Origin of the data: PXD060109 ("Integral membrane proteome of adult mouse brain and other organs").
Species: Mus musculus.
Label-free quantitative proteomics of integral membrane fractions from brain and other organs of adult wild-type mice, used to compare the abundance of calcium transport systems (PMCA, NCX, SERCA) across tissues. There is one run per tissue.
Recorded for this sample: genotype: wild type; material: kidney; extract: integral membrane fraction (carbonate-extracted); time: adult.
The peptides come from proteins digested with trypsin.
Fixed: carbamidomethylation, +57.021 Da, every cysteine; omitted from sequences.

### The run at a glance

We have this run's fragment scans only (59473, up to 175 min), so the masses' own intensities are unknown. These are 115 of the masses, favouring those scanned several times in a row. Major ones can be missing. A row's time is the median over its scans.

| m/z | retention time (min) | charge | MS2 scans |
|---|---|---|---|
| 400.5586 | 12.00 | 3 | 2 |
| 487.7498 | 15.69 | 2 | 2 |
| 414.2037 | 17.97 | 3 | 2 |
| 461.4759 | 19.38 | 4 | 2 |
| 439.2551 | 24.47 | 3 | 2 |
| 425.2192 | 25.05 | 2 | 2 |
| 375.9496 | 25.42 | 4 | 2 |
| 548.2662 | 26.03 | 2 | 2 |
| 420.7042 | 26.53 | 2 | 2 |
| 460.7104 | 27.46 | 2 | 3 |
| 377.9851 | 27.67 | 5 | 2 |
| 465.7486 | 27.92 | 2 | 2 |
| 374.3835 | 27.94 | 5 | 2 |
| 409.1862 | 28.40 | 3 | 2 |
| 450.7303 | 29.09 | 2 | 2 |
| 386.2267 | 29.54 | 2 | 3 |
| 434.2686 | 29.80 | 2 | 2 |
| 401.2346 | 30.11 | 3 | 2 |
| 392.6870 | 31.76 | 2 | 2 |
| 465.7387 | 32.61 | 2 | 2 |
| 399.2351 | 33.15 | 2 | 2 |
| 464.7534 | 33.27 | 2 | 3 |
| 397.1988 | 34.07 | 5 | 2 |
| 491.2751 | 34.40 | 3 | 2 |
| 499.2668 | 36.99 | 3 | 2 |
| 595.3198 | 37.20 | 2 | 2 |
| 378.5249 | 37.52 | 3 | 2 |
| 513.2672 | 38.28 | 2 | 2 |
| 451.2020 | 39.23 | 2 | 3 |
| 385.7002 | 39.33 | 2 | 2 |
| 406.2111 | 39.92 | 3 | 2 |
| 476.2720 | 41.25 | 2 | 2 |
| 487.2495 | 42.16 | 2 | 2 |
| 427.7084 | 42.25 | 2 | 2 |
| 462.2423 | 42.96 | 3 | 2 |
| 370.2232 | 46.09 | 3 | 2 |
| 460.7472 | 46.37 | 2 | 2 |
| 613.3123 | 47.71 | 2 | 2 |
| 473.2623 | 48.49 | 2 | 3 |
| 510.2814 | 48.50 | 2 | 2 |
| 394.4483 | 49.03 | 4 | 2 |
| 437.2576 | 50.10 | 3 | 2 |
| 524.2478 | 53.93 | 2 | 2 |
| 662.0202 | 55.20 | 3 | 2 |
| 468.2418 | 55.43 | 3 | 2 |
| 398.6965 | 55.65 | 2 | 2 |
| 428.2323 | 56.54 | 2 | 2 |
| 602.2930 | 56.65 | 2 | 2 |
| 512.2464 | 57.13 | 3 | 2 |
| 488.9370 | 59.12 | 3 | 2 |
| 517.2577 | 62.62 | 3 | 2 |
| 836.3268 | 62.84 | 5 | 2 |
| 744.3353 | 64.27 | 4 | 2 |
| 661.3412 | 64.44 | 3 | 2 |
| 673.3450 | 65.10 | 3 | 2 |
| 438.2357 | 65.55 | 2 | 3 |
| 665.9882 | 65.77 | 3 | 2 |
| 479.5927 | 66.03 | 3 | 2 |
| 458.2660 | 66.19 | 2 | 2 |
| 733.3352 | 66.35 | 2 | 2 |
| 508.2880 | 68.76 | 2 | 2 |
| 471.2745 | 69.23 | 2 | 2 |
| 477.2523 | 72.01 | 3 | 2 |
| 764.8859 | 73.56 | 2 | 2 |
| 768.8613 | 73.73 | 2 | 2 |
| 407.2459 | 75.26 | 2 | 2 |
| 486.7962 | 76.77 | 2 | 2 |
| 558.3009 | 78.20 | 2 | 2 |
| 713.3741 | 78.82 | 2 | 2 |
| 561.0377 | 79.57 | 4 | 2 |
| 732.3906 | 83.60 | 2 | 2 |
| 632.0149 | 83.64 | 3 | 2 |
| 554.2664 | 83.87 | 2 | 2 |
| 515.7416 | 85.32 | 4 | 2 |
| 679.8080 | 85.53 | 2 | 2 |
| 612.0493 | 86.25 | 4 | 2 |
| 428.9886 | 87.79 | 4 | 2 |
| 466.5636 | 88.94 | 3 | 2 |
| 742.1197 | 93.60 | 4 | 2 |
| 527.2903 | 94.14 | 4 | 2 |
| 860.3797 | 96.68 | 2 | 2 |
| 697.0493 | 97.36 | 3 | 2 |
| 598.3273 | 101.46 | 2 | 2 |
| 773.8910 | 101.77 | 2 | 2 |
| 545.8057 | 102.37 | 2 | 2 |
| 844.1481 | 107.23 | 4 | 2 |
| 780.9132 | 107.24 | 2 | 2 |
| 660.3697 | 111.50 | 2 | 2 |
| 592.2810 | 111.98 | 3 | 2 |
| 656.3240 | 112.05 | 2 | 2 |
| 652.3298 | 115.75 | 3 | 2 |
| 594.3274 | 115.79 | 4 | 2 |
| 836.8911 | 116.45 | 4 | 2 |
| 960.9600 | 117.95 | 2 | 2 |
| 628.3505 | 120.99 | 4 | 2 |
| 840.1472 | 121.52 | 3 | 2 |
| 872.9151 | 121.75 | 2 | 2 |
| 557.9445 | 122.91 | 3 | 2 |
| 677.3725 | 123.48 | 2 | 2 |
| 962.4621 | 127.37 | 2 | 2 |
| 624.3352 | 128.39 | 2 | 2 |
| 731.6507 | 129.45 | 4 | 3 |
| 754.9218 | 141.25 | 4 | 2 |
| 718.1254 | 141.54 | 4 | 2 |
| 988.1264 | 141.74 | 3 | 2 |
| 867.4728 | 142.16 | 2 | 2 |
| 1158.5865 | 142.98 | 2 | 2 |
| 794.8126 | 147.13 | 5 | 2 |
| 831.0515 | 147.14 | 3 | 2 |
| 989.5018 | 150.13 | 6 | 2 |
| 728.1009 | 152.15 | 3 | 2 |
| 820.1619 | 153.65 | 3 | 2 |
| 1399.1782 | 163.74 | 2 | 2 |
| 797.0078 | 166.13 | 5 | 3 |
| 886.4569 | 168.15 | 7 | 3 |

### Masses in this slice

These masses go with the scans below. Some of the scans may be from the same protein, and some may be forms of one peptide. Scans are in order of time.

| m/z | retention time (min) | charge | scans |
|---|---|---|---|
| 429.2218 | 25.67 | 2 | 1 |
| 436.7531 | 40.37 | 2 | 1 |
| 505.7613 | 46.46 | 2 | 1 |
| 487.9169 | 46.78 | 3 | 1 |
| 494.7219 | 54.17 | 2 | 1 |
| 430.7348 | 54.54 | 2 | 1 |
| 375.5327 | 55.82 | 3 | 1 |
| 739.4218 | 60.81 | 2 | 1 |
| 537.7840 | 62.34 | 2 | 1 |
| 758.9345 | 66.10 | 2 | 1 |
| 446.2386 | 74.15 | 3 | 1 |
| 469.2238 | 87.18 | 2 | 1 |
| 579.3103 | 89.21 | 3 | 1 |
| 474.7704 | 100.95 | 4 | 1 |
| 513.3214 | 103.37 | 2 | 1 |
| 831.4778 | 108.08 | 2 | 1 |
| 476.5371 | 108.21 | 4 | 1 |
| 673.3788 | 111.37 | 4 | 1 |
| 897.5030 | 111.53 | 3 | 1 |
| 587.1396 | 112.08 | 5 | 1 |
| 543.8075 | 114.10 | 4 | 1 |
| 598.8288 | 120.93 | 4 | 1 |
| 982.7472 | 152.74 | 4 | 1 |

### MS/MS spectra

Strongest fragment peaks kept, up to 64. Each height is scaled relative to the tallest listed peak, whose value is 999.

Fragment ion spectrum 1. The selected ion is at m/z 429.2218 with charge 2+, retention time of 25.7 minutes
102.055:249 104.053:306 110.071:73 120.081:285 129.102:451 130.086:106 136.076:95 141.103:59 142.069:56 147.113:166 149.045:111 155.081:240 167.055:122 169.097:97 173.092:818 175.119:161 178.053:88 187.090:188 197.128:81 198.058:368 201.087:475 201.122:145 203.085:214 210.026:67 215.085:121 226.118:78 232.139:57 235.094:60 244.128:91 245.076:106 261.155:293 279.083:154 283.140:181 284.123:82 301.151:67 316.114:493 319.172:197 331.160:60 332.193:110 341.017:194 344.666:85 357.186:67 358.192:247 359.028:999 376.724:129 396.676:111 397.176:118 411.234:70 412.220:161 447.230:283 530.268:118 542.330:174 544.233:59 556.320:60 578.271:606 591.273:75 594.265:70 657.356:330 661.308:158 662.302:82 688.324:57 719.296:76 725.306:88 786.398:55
Identified fragments: {"102.055": "imm(E)", "129.102": "y1-H2O", "130.086": "y1-NH3", "147.113": "y1", "173.092": "a2", "201.087": "b2", "244.128": "y2-NH3", "261.155": "y2", "283.140": "internal PAN", "316.114": "b3", "332.193": "y3", "411.234": "y4-H2O", "412.220": "y4-NH3", "542.330": "y5", "657.356": "y6", "786.398": "y7"}
Candidate peptides:
1) AEDIPANK (confident)
Source protein: Solute carrier family 15 member 2 (Slc15a2, Q9ES07)

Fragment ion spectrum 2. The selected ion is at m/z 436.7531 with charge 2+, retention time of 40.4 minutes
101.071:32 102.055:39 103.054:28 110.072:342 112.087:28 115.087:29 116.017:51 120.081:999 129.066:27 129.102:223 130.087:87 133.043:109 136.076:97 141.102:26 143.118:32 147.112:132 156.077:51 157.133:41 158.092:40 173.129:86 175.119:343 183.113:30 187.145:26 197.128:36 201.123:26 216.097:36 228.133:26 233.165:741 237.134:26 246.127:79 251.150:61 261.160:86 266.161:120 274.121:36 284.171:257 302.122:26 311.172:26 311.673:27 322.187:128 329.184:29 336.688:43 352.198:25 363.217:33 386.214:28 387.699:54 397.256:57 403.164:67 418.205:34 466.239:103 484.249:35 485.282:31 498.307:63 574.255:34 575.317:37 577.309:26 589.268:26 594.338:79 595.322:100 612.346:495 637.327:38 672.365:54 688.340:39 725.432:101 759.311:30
Identified fragments: {"110.072": "imm(H)", "120.081": "imm(F)", "129.102": "y1-H2O", "130.087": "y1-NH3", "147.112": "y1", "216.097": "internal NT", "228.133": "internal IN", "233.165": "a2", "251.150": "internal LH", "261.160": "b2", "266.161": "y2-H2O", "284.171": "y2", "311.172": "internal INT-H2O", "329.184": "internal INT", "352.198": "internal TLH", "363.217": "y6²⁺", "397.256": "y3", "466.239": "internal NTLH", "498.307": "y4", "594.338": "y5-H2O", "595.322": "y5-NH3", "612.346": "y5", "725.432": "y6"}
Candidate peptides:
1) FINTLHK (confident)
Source protein: Solute carrier family 15 member 2 (Slc15a2, Q9ES07)

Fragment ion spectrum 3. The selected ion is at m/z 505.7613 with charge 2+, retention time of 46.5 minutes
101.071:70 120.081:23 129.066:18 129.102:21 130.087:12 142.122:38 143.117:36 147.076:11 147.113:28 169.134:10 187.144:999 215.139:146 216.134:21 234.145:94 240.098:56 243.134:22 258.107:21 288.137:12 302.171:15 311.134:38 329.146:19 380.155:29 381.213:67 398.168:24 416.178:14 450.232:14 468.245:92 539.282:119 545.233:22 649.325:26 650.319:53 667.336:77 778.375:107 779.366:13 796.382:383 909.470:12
Identified fragments: {"101.071": "imm(Q)", "120.081": "imm(F)", "129.102": "y1-H2O", "130.087": "y1-NH3", "147.113": "y1", "187.144": "a2", "215.139": "b2", "216.134": "y2-H2O", "234.145": "y2", "240.098": "internal EQ-H2O", "243.134": "internal IE", "258.107": "internal EQ", "311.134": "internal EQA-H2O", "329.146": "internal EQA", "381.213": "y3", "416.178": "internal EQAS", "450.232": "y4-H2O", "468.245": "y4", "539.282": "y5", "649.325": "y6-H2O", "650.319": "y6-NH3", "667.336": "y6", "778.375": "y7-H2O", "796.382": "y7", "909.470": "y8"}
Candidate peptides:
1) TIEQASFSK (confident)
Source protein: Methyltransferase like 7A1 (Tmt1a, Q8C6B0)

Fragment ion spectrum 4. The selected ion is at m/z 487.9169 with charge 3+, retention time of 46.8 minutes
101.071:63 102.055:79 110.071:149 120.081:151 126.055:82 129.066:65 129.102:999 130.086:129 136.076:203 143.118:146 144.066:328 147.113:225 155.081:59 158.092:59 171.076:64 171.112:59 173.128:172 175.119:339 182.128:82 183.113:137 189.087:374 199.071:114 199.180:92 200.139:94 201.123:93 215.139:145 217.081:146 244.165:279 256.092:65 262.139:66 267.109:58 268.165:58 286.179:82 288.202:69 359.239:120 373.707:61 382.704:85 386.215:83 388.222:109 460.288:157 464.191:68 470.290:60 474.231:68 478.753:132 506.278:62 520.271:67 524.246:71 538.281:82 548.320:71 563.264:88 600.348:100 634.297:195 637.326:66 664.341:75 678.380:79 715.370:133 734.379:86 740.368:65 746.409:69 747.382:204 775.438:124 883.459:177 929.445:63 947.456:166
Identified fragments: {"158.092": "y1-NH3", "175.119": "y1", "189.087": "a2", "199.071": "b2-H2O", "217.081": "b2", "256.092": "b3-H2O", "288.202": "y2", "359.239": "y3", "460.288": "y4", "474.231": "y9²⁺", "506.278": "y10-CH4SO²⁺", "538.281": "y10²⁺", "600.348": "y6-CH4SO", "664.341": "y6", "715.370": "y7-CH4SO", "883.459": "y9-CH4SO", "929.445": "y9-H2O", "947.456": "y9"}
Candidate peptides:
1) DTGIKPAN(deam)GM(ox)TAIR (probable)
Source protein: Solute carrier family 15 member 2 (Slc15a2, Q9ES07)

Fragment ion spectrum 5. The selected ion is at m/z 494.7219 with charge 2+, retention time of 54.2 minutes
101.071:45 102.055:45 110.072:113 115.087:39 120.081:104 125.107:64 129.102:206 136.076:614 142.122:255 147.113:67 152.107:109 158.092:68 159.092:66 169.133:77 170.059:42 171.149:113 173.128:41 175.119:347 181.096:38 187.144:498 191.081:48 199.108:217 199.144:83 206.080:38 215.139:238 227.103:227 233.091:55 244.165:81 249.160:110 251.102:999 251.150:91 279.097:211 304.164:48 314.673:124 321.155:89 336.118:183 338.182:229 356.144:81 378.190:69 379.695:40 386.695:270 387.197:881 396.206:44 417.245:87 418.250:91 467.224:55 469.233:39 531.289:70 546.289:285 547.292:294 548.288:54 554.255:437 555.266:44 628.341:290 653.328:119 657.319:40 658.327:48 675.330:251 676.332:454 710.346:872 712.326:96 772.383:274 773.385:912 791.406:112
Identified fragments: {"102.055": "imm(E)", "136.076": "imm(Y)", "158.092": "y1-NH3", "175.119": "y1", "251.102": "a2", "279.097": "b2", "321.155": "y2-NH3", "336.118": "b3", "338.182": "y2", "467.224": "y3", "554.255": "y4", "653.328": "y5", "710.346": "y6"}
Candidate peptides:
1) DYGVSEYR (confident)
Source protein: Solute carrier family 15 member 2 (Slc15a2, Q9ES07)
Probable second peptide in the scan: LTPEEIER (2+), giving b2 215.139, y2 304.164, y3 417.245, y4 546.289, y5 675.330, y6 772.383

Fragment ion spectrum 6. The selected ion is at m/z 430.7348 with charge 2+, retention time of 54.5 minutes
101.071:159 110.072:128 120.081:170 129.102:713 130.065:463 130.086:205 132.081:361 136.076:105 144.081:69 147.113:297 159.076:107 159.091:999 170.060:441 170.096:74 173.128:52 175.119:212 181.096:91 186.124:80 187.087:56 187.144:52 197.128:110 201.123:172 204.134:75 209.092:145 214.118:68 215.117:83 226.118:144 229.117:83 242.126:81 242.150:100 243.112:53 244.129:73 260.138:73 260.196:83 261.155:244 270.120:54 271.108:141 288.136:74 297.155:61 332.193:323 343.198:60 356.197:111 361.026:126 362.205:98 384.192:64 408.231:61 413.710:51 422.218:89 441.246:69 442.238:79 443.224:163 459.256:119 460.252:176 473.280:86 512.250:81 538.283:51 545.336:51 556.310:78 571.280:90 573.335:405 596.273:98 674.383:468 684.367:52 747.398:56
Identified fragments: {"101.071": "imm(Q)", "129.102": "y1-H2O", "130.086": "y1-NH3", "147.113": "y1", "159.091": "imm(W)", "244.129": "y2-NH3", "260.138": "a2", "261.155": "y2", "270.120": "b2-H2O", "288.136": "b2", "332.193": "y3", "343.198": "internal TLQ", "422.218": "parent-NH3²⁺", "442.238": "y4-H2O", "443.224": "y4-NH3", "460.252": "y4", "512.250": "b4-NH3", "556.310": "y5-NH3", "573.335": "y5", "674.383": "y6"}
Candidate peptides:
1) WTLQANK (confident)
Source protein: Solute carrier family 15 member 2 (Slc15a2, Q9ES07)

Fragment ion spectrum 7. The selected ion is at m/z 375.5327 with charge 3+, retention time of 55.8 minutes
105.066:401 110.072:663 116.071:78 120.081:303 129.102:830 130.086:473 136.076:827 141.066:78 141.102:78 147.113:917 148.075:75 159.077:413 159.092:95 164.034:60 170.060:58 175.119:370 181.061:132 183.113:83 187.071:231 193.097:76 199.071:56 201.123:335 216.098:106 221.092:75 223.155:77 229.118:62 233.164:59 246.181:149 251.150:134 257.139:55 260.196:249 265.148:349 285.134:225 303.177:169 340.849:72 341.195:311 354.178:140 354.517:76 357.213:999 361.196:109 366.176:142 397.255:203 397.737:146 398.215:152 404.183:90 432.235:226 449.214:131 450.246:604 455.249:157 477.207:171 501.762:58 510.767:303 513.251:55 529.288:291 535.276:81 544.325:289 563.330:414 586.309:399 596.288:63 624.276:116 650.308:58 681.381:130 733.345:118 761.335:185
Identified fragments: {"110.072": "imm(H)", "120.081": "imm(F)", "129.102": "y1-H2O", "130.086": "y1-NH3", "147.113": "y1", "199.071": "b2-NH3", "216.098": "b2", "260.196": "y2", "341.195": "y5²⁺", "366.176": "internal DLH", "397.255": "y3", "397.737": "y6²⁺", "398.215": "internal LHF", "455.249": "y7²⁺", "510.767": "y8-NH3²⁺", "535.276": "internal LHFH", "544.325": "y4", "681.381": "y5"}
Candidate peptides:
1) SQDLHFHLK (confident)
Source protein: Solute carrier family 15 member 2 (Slc15a2, Q9ES07)

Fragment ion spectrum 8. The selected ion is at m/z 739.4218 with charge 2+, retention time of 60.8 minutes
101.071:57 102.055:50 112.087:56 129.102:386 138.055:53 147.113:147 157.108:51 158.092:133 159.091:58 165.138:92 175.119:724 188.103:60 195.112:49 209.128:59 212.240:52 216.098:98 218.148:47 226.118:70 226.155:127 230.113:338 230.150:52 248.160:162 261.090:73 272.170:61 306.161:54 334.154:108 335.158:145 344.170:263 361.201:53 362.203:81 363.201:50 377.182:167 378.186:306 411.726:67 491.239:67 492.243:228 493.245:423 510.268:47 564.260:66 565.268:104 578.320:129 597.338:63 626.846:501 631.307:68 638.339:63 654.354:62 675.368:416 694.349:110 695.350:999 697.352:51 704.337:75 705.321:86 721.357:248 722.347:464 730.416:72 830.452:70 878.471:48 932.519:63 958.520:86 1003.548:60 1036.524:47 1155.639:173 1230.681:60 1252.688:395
Identified fragments: {"101.071": "imm(Q)", "102.055": "imm(E)", "129.102": "y1-H2O", "147.113": "y1", "209.128": "b2-NH3", "226.155": "b2", "230.150": "y2-H2O", "248.160": "y2", "578.320": "y11²⁺", "626.846": "y12²⁺", "675.368": "y13²⁺", "730.416": "parent-H2O²⁺", "932.519": "b9", "1003.548": "b10", "1155.639": "y11", "1230.681": "b12", "1252.688": "y12"}
Candidate peptides:
1) KPPPEGNIVAQVTK (confident)
Source protein: Solute carrier family 15 member 2 (Slc15a2, Q9ES07)

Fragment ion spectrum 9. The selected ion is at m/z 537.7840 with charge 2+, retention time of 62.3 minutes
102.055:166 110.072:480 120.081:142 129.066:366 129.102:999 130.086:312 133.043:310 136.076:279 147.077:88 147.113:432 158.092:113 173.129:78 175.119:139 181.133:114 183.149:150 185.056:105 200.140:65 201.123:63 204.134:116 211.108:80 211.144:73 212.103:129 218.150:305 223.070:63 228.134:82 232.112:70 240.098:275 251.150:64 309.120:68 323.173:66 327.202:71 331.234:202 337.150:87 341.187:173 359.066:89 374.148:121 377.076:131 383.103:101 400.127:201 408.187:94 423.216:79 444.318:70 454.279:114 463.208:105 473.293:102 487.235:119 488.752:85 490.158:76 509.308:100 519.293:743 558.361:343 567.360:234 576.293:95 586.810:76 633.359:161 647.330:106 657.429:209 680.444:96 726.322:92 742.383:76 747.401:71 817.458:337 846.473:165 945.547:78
Identified fragments: {"102.055": "a1", "129.102": "y1-H2O", "130.086": "y1-NH3", "133.043": "imm(C(cam))", "147.113": "y1", "200.140": "y2-H2O", "201.123": "y2-NH3", "218.150": "y2", "240.098": "b2-H2O", "327.202": "internal VNL", "331.234": "y3", "374.148": "internal CVN", "400.127": "b3-H2O", "444.318": "y4", "487.235": "internal CVNL", "558.361": "y5", "657.429": "y6", "726.322": "b6-H2O", "817.458": "y7"}
Candidate peptides:
1) EQCVNLLAK (confident)
Source protein: F-box only protein 50 (Nccrp1, G3X9C2)

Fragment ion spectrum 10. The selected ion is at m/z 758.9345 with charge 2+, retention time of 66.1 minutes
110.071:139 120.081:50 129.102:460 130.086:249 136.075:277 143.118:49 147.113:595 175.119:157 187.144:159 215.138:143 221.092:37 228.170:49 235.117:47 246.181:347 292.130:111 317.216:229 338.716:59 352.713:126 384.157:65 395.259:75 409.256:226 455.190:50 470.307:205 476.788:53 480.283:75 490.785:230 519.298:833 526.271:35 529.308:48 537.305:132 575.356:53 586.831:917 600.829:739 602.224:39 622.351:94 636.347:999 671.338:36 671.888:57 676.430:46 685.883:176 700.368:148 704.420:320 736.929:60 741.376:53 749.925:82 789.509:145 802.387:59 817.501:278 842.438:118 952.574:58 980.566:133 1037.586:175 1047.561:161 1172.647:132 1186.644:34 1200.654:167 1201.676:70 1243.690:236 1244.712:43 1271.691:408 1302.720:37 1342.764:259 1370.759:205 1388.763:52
Identified fragments: {"110.071": "imm(H)", "129.102": "y1-H2O", "130.086": "y1-NH3", "136.075": "imm(Y)", "147.113": "y1", "187.144": "a2", "215.138": "b2", "221.092": "internal YG", "228.170": "y2-H2O", "235.117": "internal PH", "246.181": "y2", "292.130": "internal GYA", "317.216": "y3", "352.713": "b6²⁺", "384.157": "internal YGY", "409.256": "b7²⁺", "455.190": "internal YGYA", "470.307": "b4", "480.283": "y4", "490.785": "b8²⁺", "519.298": "b9²⁺", "537.305": "y5", "600.829": "b10²⁺", "636.347": "b11²⁺", "685.883": "b12²⁺", "700.368": "y6", "704.420": "b6", "749.925": "parent-H2O²⁺", "789.509": "a7", "817.501": "b7", "952.574": "a8", "980.566": "b8", "1037.586": "b9", "1047.561": "y9", "1186.644": "y10-NH3", "1200.654": "b10", "1243.690": "a11", "1271.691": "b11", "1302.720": "y11", "1342.764": "a12", "1370.759": "b12"}
Candidate peptides:
1) TLVRPHIYGYAVK (confident)
Source protein: Methyltransferase like 7A1 (Tmt1a, Q8C6B0)

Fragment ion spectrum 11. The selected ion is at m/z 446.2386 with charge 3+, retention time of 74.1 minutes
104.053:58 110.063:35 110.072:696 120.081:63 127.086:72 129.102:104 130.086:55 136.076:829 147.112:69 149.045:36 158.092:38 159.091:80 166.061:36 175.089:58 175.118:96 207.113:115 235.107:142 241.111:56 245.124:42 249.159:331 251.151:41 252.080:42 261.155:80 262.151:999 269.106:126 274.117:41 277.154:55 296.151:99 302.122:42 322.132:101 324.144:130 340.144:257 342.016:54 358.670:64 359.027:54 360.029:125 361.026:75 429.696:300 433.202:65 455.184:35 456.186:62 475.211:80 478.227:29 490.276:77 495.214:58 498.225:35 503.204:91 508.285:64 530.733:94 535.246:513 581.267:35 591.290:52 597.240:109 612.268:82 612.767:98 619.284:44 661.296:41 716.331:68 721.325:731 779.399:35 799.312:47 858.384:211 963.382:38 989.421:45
Identified fragments: {"110.072": "imm(H)", "129.102": "y1-H2O", "130.086": "y1-NH3", "147.112": "y1", "159.091": "imm(W)", "261.155": "y2", "358.670": "y6²⁺", "433.202": "y4", "490.276": "b4-H2O", "508.285": "b4", "619.284": "y5", "716.331": "y6"}
Candidate peptides:
1) EKLHIPWGDNK (confident)
Source protein: Guanine nucleotide-binding protein subunit alpha-13 (Gna13, P27601)
Probable second peptide in the scan: IYAMHWGTDSR (3+), giving y1 175.118, y2 262.151, b2 277.154, y4 478.227, y5 535.246, y6 721.325, y7 858.384, y8 989.421

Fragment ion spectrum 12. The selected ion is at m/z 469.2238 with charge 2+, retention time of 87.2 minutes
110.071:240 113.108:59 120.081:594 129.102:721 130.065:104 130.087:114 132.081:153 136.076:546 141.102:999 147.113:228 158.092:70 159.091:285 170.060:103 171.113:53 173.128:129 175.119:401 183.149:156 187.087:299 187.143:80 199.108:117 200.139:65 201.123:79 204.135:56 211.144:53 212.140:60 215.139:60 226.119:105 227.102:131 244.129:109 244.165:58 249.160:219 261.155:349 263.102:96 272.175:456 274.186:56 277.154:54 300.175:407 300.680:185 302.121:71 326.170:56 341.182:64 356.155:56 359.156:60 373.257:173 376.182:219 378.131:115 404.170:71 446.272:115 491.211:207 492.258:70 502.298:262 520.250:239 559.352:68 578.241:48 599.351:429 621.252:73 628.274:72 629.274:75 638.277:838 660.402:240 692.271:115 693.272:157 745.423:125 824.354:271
Identified fragments: {"120.081": "imm(F)", "129.102": "y1-H2O", "130.087": "y1-NH3", "147.113": "y1", "159.091": "imm(W)", "244.129": "y2-NH3", "261.155": "y2", "272.175": "a2", "359.156": "y3-NH3", "376.182": "y3", "378.131": "internal FDD", "404.170": "y6-NH3²⁺", "491.211": "y4", "621.252": "y5-NH3", "638.277": "y5", "824.354": "y6"}
Candidate peptides:
1) LWFDDNK (confident)
Source protein: Tetraspanin-9 (Tspan9, Q8BJU2)
Probable second peptide in the scan: KM(ox)WDDLPEVVR (3+), giving y1 175.119, y2 274.186, y3 373.257, y4 502.298, y5 599.351, b5 692.271

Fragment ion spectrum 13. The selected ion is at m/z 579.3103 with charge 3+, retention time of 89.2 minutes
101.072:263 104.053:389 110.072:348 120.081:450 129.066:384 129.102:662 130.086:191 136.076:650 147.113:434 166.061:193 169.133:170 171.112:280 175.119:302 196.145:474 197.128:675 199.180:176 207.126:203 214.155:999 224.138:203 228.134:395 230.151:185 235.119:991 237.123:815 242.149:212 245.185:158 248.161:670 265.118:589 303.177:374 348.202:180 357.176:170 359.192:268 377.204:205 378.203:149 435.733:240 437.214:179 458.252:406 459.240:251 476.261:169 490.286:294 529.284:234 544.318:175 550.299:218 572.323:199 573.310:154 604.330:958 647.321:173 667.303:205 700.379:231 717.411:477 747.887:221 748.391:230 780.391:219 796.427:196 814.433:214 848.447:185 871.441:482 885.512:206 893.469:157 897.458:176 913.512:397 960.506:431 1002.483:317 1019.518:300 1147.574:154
Identified fragments: {"101.072": "a1", "104.053": "imm(M)", "110.072": "imm(H)", "129.102": "y1-H2O", "130.086": "y1-NH3", "147.113": "y1", "207.126": "internal PH-CO", "214.155": "a2", "224.138": "b2-H2O", "228.134": "internal IN", "230.151": "y2-H2O", "235.119": "internal PH", "242.149": "b2", "248.161": "y2", "348.202": "internal IPH", "357.176": "internal NLE", "359.192": "y3-H2O", "377.204": "y3", "435.733": "b8-H2O²⁺", "458.252": "b4-H2O", "459.240": "b4-NH3", "476.261": "b4", "490.286": "y4", "572.323": "b5-NH3", "573.310": "parent-H2O³⁺", "604.330": "y5", "647.321": "internal PHIQGN", "700.379": "b6-NH3", "717.411": "b6", "747.887": "y13²⁺", "748.391": "y13²⁺ iso1", "848.447": "y7", "871.441": "b8-NH3", "1002.483": "b9-NH3", "1019.518": "b9", "1147.574": "y10"}
Candidate peptides:
1) QIPHIQGNMINLETK (confident)
Source protein: Solute carrier family 15 member 2 (Slc15a2, Q9ES07)

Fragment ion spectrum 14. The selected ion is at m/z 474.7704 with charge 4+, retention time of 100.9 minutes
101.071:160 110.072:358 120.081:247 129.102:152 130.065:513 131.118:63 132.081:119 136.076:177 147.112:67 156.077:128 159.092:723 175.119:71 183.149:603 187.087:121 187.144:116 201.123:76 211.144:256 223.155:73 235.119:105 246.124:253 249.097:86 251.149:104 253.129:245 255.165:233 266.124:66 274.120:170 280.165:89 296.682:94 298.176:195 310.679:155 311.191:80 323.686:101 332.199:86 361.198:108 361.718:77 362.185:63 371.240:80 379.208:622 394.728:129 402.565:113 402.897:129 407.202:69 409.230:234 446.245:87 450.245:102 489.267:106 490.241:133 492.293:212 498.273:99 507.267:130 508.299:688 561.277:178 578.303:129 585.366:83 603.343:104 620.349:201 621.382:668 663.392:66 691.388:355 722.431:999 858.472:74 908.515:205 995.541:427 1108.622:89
Identified fragments: {"101.071": "imm(Q)", "110.072": "imm(H)", "156.077": "y1", "159.092": "imm(W)", "183.149": "internal PL-CO", "201.123": "internal LS", "211.144": "internal PL", "223.155": "internal HI-CO", "235.119": "y2-H2O", "246.124": "internal SW-CO", "251.149": "internal HI", "253.129": "y2", "266.124": "internal QH", "274.120": "internal SW", "280.165": "internal PLS-H2O", "298.176": "internal PLS", "310.679": "b5²⁺", "311.191": "y5²⁺", "361.198": "b3-H2O", "361.718": "y6²⁺", "362.185": "b3-NH3", "379.208": "b3", "394.728": "b7²⁺", "402.565": "y10³⁺", "402.897": "y10³⁺ iso1", "409.230": "y3", "446.245": "y7-NH3²⁺", "450.245": "internal HIQA", "489.267": "y8-H2O²⁺", "492.293": "b4", "498.273": "y8²⁺", "507.267": "internal QHIQ", "508.299": "y4", "603.343": "y10²⁺", "620.349": "b5", "621.382": "y5", "663.392": "a6", "691.388": "b6", "722.431": "y6", "908.515": "y7", "995.541": "y8", "1108.622": "y9"}
Candidate peptides:
1) LQHIQAPLSWTLVRPH (confident)
Source protein: Methyltransferase like 7A1 (Tmt1a, Q8C6B0)

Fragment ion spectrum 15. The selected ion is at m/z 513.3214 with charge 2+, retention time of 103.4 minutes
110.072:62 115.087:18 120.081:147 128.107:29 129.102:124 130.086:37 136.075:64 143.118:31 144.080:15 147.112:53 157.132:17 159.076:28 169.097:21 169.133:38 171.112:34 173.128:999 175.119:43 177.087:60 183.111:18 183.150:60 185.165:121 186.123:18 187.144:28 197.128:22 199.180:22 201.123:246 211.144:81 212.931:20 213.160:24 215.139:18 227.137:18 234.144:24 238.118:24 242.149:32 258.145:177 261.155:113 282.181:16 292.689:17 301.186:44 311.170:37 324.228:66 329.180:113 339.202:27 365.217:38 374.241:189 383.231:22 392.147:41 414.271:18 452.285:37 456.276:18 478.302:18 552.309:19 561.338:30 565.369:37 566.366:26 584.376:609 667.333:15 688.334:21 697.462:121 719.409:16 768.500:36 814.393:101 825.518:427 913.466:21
Identified fragments: {"129.102": "y1-H2O", "130.086": "y1-NH3", "143.118": "internal LG-CO", "147.112": "y1", "171.112": "internal LG", "173.128": "a2", "183.111": "b2-H2O", "183.150": "internal IP-CO", "186.123": "y2-H2O", "201.123": "b2", "211.144": "internal IP", "242.149": "internal LGA", "258.145": "b3", "261.155": "y3", "282.181": "internal AIP", "292.689": "y6²⁺", "301.186": "a4", "311.170": "b4-H2O", "324.228": "internal IPI", "329.180": "b4", "339.202": "internal GAIP", "374.241": "y4", "584.376": "y6", "697.462": "y7", "768.500": "y8", "825.518": "y9"}
Candidate peptides:
1) SLGAIPILGGK (confident)
Source protein: Solute carrier family 15 member 2 (Slc15a2, Q9ES07)

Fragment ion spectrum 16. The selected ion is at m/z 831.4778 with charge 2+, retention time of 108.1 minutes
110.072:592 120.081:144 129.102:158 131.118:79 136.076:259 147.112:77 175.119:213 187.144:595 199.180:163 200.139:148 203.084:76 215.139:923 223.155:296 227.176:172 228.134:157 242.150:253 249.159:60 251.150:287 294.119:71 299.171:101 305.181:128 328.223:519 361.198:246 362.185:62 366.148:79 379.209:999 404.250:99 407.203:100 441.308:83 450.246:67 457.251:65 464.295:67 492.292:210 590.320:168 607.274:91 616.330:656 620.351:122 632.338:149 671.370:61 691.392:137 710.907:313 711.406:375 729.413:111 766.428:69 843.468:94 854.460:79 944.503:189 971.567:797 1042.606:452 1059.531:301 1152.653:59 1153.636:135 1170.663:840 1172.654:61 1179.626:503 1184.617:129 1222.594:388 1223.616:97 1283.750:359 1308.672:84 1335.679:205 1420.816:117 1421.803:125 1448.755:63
Compared with scan 14, the neutral mass is about 234.11 Da lighter. Recurring here: scan 14's b3, b4, b5 and b6. Shifted by that mass: scan 14's y3 to 175.119 (y1 here).
Identified fragments: {"110.072": "imm(H)", "175.119": "y1", "187.144": "internal TL-CO", "215.139": "internal TL", "223.155": "internal HI-CO", "242.150": "b2", "251.150": "internal HI", "361.198": "b3-H2O", "362.185": "b3-NH3", "379.209": "b3", "450.246": "internal HIQA", "464.295": "a4", "492.292": "b4", "620.351": "b5", "691.392": "b6", "710.907": "y12²⁺", "711.406": "y12²⁺ iso1", "766.428": "y13-NH3²⁺", "971.567": "y8", "1042.606": "y9", "1152.653": "y10-H2O", "1153.636": "y10-NH3", "1170.663": "y10", "1283.750": "y11", "1420.816": "y12"}
Candidate peptides:
1) LQHIQAPLSWTLVR (probable)
Source protein: Methyltransferase like 7A1 (Tmt1a, Q8C6B0)

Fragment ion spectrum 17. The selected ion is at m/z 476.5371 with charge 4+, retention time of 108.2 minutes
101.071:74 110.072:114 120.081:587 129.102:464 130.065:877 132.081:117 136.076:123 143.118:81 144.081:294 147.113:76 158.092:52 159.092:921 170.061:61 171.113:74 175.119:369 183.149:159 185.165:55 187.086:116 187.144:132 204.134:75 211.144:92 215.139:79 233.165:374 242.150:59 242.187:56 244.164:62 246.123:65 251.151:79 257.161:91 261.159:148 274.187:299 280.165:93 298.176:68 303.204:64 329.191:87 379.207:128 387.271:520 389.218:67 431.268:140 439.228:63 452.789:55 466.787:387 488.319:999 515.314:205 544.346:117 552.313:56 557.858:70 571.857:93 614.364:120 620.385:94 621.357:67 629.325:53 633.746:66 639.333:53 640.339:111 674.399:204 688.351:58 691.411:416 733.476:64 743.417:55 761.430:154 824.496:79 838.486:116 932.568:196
Relative to scan 16, this peptide measures about 241.18 Da heavier. Recurring here: that scan's y1. Shifted by that mass: scan 16's b3 to 620.385 (b5 here), b4 to 733.476 (b6 here), b6 to 932.568 (b8 here).
Identified fragments: {"101.071": "imm(Q)", "110.072": "imm(H)", "158.092": "y1-NH3", "159.092": "imm(W)", "175.119": "y1", "183.149": "internal PL-CO", "187.144": "internal TL-CO", "211.144": "internal PL", "215.139": "internal TL", "233.165": "b4-H2O²⁺", "242.150": "internal LQ", "242.187": "b2", "251.151": "internal HI", "257.161": "y2-NH3", "274.187": "y2", "280.165": "internal PLS-H2O", "298.176": "internal PLS", "329.191": "y5-NH3²⁺", "379.207": "internal LQH", "387.271": "y3", "431.268": "b7²⁺", "466.787": "b8²⁺", "488.319": "y4", "515.314": "b9²⁺", "571.857": "b10²⁺", "620.385": "b5", "674.399": "y5", "733.476": "b6", "743.417": "y6-H2O", "761.430": "y6", "932.568": "b8"}
Candidate peptides:
1) LKLQHIQAPLSWTLVR (confident)
Source protein: Methyltransferase like 7A1 (Tmt1a, Q8C6B0)

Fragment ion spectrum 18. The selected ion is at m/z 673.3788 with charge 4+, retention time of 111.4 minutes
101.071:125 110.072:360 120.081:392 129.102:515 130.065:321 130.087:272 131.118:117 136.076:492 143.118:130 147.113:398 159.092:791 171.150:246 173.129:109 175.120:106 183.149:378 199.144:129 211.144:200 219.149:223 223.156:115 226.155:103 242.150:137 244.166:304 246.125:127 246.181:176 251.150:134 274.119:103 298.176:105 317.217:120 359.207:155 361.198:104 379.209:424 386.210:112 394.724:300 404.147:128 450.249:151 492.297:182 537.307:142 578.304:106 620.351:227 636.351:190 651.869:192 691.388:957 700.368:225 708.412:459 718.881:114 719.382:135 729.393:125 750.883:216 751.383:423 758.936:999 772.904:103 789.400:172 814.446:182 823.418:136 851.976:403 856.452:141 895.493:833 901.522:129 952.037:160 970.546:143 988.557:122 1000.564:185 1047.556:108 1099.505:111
Compared with scan 14, this peptide measures about 794.43 Da heavier. Recurring here: that scan's b3, b4, b5, b6 and b7²⁺. Shifted by that mass, divided by the ion's charge: that scan's y2 to 1047.556 (y9 here), y5²⁺ to 708.412 (y12²⁺ here), y6²⁺ to 758.936 (y13²⁺ here), y8²⁺ to 895.493 (y15²⁺ here), y10²⁺ to 1000.564 (y17²⁺ here).
Identified fragments: {"101.071": "imm(Q)", "110.072": "imm(H)", "129.102": "y1-H2O", "130.087": "y1-NH3", "136.076": "imm(Y)", "147.113": "y1", "159.092": "imm(W)", "183.149": "internal PL-CO", "211.144": "internal PL", "223.156": "internal HI-CO", "242.150": "b2", "246.125": "internal SW-CO", "246.181": "y2", "251.150": "internal HI", "274.119": "internal SW", "298.176": "internal PLS", "317.217": "y3", "361.198": "b3-H2O", "379.209": "b3", "386.210": "b7-NH3²⁺", "394.724": "b7²⁺", "450.249": "internal HIQA", "492.297": "b4", "537.307": "y5", "620.351": "b5", "651.869": "y11²⁺", "691.388": "b6", "700.368": "y6", "708.412": "y12²⁺", "758.936": "y13²⁺", "851.976": "y14²⁺", "895.493": "y15²⁺", "901.522": "b8", "952.037": "y16²⁺", "970.546": "b9-H2O", "988.557": "b9", "1000.564": "y17²⁺", "1047.556": "y9"}
Candidate peptides:
1) LQHIQAPLSWTLVRPHIYGYAVK (confident)
Source protein: Methyltransferase like 7A1 (Tmt1a, Q8C6B0)

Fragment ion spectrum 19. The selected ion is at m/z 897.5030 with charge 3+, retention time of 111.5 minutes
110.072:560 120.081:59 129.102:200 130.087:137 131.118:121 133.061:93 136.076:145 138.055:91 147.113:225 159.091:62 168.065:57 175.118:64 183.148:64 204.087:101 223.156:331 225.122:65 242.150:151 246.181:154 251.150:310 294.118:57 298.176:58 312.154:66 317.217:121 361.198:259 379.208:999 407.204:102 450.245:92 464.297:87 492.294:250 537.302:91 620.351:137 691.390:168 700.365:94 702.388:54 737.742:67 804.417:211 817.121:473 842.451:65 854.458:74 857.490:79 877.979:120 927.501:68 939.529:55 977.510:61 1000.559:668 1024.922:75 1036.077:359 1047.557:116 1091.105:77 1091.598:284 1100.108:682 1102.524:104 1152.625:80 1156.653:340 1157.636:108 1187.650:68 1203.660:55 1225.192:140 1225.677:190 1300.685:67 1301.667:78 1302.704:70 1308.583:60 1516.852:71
The same neutral mass as scan 18, in a different charge state and at about the same time. Shared peaks include scan 18's b6, y1, y2, y3, y5, y6, y9 and y17²⁺.
Identified fragments: {"110.072": "imm(H)", "129.102": "y1-H2O", "130.087": "y1-NH3", "136.076": "imm(Y)", "147.113": "y1", "159.091": "imm(W)", "223.156": "internal HI-CO", "225.122": "b2-NH3", "242.150": "b2", "246.181": "y2", "251.150": "internal HI", "298.176": "internal PLS", "317.217": "y3", "361.198": "b3-H2O", "379.208": "b3", "450.245": "internal HIQA", "464.297": "a4", "492.294": "b4", "537.302": "y5", "620.351": "b5", "691.390": "b6", "700.365": "y6", "817.121": "y21³⁺", "939.529": "b16²⁺", "1000.559": "y17²⁺", "1036.077": "y18²⁺", "1047.557": "y9", "1091.105": "y19-H2O²⁺", "1091.598": "y19-NH3²⁺", "1100.108": "y19²⁺", "1156.653": "y20²⁺", "1187.650": "b20²⁺", "1203.660": "y10", "1225.192": "y21²⁺", "1516.852": "y13"}
Candidate peptides:
1) LQHIQAPLSWTLVRPHIYGYAVK (confident)
Source protein: Methyltransferase like 7A1 (Tmt1a, Q8C6B0)

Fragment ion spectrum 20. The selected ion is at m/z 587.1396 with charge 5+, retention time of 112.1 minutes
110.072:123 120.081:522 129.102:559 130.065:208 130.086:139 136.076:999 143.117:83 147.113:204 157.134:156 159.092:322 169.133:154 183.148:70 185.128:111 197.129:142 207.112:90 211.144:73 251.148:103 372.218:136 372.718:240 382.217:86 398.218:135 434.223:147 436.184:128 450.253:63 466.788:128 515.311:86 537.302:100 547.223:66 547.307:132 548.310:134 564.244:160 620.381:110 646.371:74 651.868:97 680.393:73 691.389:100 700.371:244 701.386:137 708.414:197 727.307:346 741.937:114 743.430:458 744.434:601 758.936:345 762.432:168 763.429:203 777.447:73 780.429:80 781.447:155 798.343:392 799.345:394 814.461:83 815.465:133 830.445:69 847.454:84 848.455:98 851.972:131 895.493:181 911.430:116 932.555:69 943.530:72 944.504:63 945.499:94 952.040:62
Against scan 19, the neutral mass is about 241.17 Da heavier. Recurring here: that scan's y1, y5 and y6. Shifted by that mass: that scan's b3 to 620.381 (b5 here), b6 to 932.555 (b8 here).
Identified fragments: {"110.072": "imm(H)", "129.102": "y1-H2O", "130.086": "y1-NH3", "136.076": "imm(Y)", "147.113": "y1", "159.092": "imm(W)", "169.133": "b3-H2O²⁺", "466.788": "b8²⁺", "515.311": "b9²⁺", "537.302": "y5", "620.381": "b5", "651.868": "y11²⁺", "700.371": "y6", "708.414": "b12²⁺", "758.936": "b13²⁺", "815.465": "b14²⁺", "851.972": "y14²⁺", "895.493": "y15²⁺", "932.555": "b8", "943.530": "y16-NH3²⁺", "952.040": "y16²⁺"}
Candidate peptides:
1) LKLQHIQAPLSWTLVRPHIYGYAVK (probable)
Source protein: Methyltransferase like 7A1 (Tmt1a, Q8C6B0)
Probable second peptide in the scan: LALTTAEFLAYQCEK (3+), giving b2 185.128, y3 436.184, y4 564.244, y5 727.307, y6 798.343, b8 847.454, y7 911.430

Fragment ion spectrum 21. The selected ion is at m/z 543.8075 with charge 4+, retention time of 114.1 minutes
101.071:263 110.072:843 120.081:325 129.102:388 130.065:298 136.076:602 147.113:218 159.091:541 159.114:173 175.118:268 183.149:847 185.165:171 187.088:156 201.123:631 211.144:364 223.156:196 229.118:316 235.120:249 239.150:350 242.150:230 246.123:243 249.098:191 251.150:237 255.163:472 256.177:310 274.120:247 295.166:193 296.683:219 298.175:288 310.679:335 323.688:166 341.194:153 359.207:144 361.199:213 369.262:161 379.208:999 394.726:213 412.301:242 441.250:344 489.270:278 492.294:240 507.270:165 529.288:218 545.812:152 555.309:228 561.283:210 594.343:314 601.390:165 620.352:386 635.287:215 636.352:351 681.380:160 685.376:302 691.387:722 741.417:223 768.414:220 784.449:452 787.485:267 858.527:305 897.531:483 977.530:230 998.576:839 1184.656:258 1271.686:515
Against scan 14, this peptide measures about 276.15 Da heavier. Shared peaks include scan 14's b3, b4, b5, b5²⁺, b6 and b7²⁺. Shifted by that mass: scan 14's y3 to 685.376 (y5 here), y4 to 784.449 (y6 here), y5 to 897.531 (y7 here), y6 to 998.576 (y8 here), y7 to 1184.656 (y9 here).
Identified fragments: {"101.071": "imm(Q)", "110.072": "imm(H)", "136.076": "imm(Y)", "159.091": "imm(W)", "183.149": "internal PL-CO", "201.123": "internal LS", "211.144": "internal PL", "223.156": "internal HI-CO", "235.120": "internal PH", "242.150": "b2", "246.123": "internal SW-CO", "251.150": "internal HI", "256.177": "internal VR", "274.120": "internal SW", "295.166": "y2", "298.175": "internal PLS", "310.679": "b5²⁺", "361.199": "b3-H2O", "369.262": "internal LVR", "379.208": "b3", "394.726": "b7²⁺", "492.294": "b4", "507.270": "internal QHIQ", "620.352": "b5", "636.352": "y10²⁺", "685.376": "y5", "691.387": "b6", "741.417": "y12²⁺", "768.414": "y13-NH3²⁺", "784.449": "y6", "897.531": "y7", "998.576": "y8", "1184.656": "y9", "1271.686": "y10"}
Candidate peptides:
1) LQHIQAPLSWTLVRPHIY (confident)
Source protein: Methyltransferase like 7A1 (Tmt1a, Q8C6B0)

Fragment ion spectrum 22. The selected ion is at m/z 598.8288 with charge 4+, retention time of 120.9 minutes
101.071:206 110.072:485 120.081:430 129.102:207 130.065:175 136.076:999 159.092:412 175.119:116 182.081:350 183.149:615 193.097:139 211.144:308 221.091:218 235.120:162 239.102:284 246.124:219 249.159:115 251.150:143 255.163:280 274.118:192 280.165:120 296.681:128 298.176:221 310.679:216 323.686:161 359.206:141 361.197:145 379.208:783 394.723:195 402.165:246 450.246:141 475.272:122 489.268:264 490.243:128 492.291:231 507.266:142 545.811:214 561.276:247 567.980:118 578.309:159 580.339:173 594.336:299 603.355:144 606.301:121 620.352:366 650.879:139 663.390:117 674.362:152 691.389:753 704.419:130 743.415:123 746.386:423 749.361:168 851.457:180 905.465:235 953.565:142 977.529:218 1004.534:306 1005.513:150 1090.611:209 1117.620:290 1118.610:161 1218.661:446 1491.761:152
Compared with scan 21, this peptide measures about 220.09 Da heavier. Recurring here: that scan's b3, b4, b5, b5²⁺, b6 and b7²⁺. Moved by the same mass: scan 21's y5 to 905.465 (y7 here), y6 to 1004.534 (y8 here), y7 to 1117.620 (y9 here), y8 to 1218.661 (y10 here), y10 to 1491.761 (y12 here).
Identified fragments: {"101.071": "imm(Q)", "110.072": "imm(H)", "136.076": "imm(Y)", "159.092": "imm(W)", "182.081": "y1", "183.149": "internal PL-CO", "211.144": "internal PL", "221.091": "y2-H2O", "235.120": "internal PH", "239.102": "y2", "246.124": "internal SW-CO", "251.150": "internal HI", "274.118": "internal SW", "280.165": "internal PLS-H2O", "298.176": "internal PLS", "310.679": "b5²⁺", "361.197": "b3-H2O", "379.208": "b3", "394.723": "b7²⁺", "402.165": "y3", "450.246": "internal HIQA", "492.291": "b4", "507.266": "internal QHIQ", "567.980": "y14³⁺", "620.352": "b5", "663.390": "a6", "674.362": "b6-NH3", "691.389": "b6", "746.386": "y12²⁺", "749.361": "y6", "851.457": "y14²⁺", "905.465": "y7", "1004.534": "y8", "1117.620": "y9", "1218.661": "y10", "1491.761": "y12"}
Candidate peptides:
1) LQHIQAPLSWTLVRPHIYGY (confident)
Source protein: Methyltransferase like 7A1 (Tmt1a, Q8C6B0)

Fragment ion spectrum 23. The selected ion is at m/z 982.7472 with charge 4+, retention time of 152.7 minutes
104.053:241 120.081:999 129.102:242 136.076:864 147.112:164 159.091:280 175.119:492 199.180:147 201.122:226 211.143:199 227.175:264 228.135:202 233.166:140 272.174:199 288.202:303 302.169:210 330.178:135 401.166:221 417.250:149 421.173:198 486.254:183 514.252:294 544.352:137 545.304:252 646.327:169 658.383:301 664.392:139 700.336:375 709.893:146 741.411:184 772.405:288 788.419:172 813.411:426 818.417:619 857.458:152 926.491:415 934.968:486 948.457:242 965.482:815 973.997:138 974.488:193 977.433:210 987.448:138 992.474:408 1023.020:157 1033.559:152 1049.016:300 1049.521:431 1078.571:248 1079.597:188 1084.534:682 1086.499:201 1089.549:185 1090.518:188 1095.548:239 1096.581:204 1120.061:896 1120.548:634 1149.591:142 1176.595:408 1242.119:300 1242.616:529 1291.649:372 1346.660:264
Identified fragments: {"104.053": "imm(M)", "120.081": "imm(F)", "136.076": "imm(Y)", "159.091": "imm(W)", "175.119": "y1", "199.180": "internal II-CO", "227.175": "internal II", "228.135": "internal QV", "288.202": "y2", "401.166": "b4", "417.250": "y3", "421.173": "internal YEQ", "486.254": "a5", "514.252": "b5", "545.304": "y4", "658.383": "y5", "700.336": "b6", "813.411": "b7", "818.417": "y6", "926.491": "b8", "934.968": "y15²⁺", "948.457": "y7-NH3", "965.482": "y7", "992.474": "y16²⁺", "1049.016": "y17²⁺", "1049.521": "y17²⁺ iso1", "1078.571": "y8", "1084.534": "y18²⁺", "1089.549": "b9", "1120.061": "y19²⁺", "1149.591": "y9", "1176.595": "y20²⁺", "1242.119": "y21²⁺", "1242.616": "y21²⁺ iso1", "1291.649": "y22²⁺", "1346.660": "b11"}
Candidate peptides:
1) LGDDIWIIYEQVMIAALDYGRDDLALFCLQELR (confident)
Source protein: ER membrane protein complex subunit 2 (Emc2, Q9CRD2)

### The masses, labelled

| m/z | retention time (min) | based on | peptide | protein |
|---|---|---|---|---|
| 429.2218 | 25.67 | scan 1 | AEDIPANK | Slc15a2 |
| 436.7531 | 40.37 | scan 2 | FINTLHK | Slc15a2 |
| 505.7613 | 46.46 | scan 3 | TIEQASFSK | Tmt1a |
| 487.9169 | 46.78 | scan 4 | DTGIKPAN(deam)GM(ox)TAIR | Slc15a2 |
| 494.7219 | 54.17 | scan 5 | DYGVSEYR | Slc15a2 |
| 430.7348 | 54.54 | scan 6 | WTLQANK | Slc15a2 |
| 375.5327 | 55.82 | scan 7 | SQDLHFHLK | Slc15a2 |
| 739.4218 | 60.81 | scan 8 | KPPPEGNIVAQVTK | Slc15a2 |
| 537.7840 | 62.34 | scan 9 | EQCVNLLAK | Nccrp1 |
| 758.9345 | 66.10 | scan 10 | TLVRPHIYGYAVK | Tmt1a |
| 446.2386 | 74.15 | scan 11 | EKLHIPWGDNK | Gna13 |
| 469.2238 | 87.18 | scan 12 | LWFDDNK | Tspan9 |
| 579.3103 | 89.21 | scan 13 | QIPHIQGNMINLETK | Slc15a2 |
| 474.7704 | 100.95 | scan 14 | LQHIQAPLSWTLVRPH | Tmt1a |
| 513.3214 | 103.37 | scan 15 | SLGAIPILGGK | Slc15a2 |
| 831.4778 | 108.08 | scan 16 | LQHIQAPLSWTLVR | Tmt1a |
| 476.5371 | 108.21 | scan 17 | LKLQHIQAPLSWTLVR | Tmt1a |
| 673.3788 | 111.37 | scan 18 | LQHIQAPLSWTLVRPHIYGYAVK | Tmt1a |
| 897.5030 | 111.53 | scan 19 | LQHIQAPLSWTLVRPHIYGYAVK | Tmt1a |
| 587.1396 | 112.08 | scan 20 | LKLQHIQAPLSWTLVRPHIYGYAVK | Tmt1a |
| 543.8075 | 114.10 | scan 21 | LQHIQAPLSWTLVRPHIY | Tmt1a |
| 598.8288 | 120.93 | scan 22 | LQHIQAPLSWTLVRPHIYGY | Tmt1a |
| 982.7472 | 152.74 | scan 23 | LGDDIWIIYEQVMIAALDYGRDDLALFCLQELR | Emc2 |

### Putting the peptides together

- Scans 1, 2, 4, 5, 6, 7, 8, 13 and 15: 9 peptides of Solute carrier family 15 member 2 (Slc15a2, Q9ES07). These scans cover residues 129-139, 244-257, 323-329, 461-469, 505-525, 542-549, 598-605 and 711-725 of its 729 residues.
- Scans 3, 10, 14, 16, 17, 18, 19, 20, 21 and 22: 9 peptides of Methyltransferase like 7A1 (Tmt1a, Q8C6B0). These scans cover residues 211-244 of its 244 residues.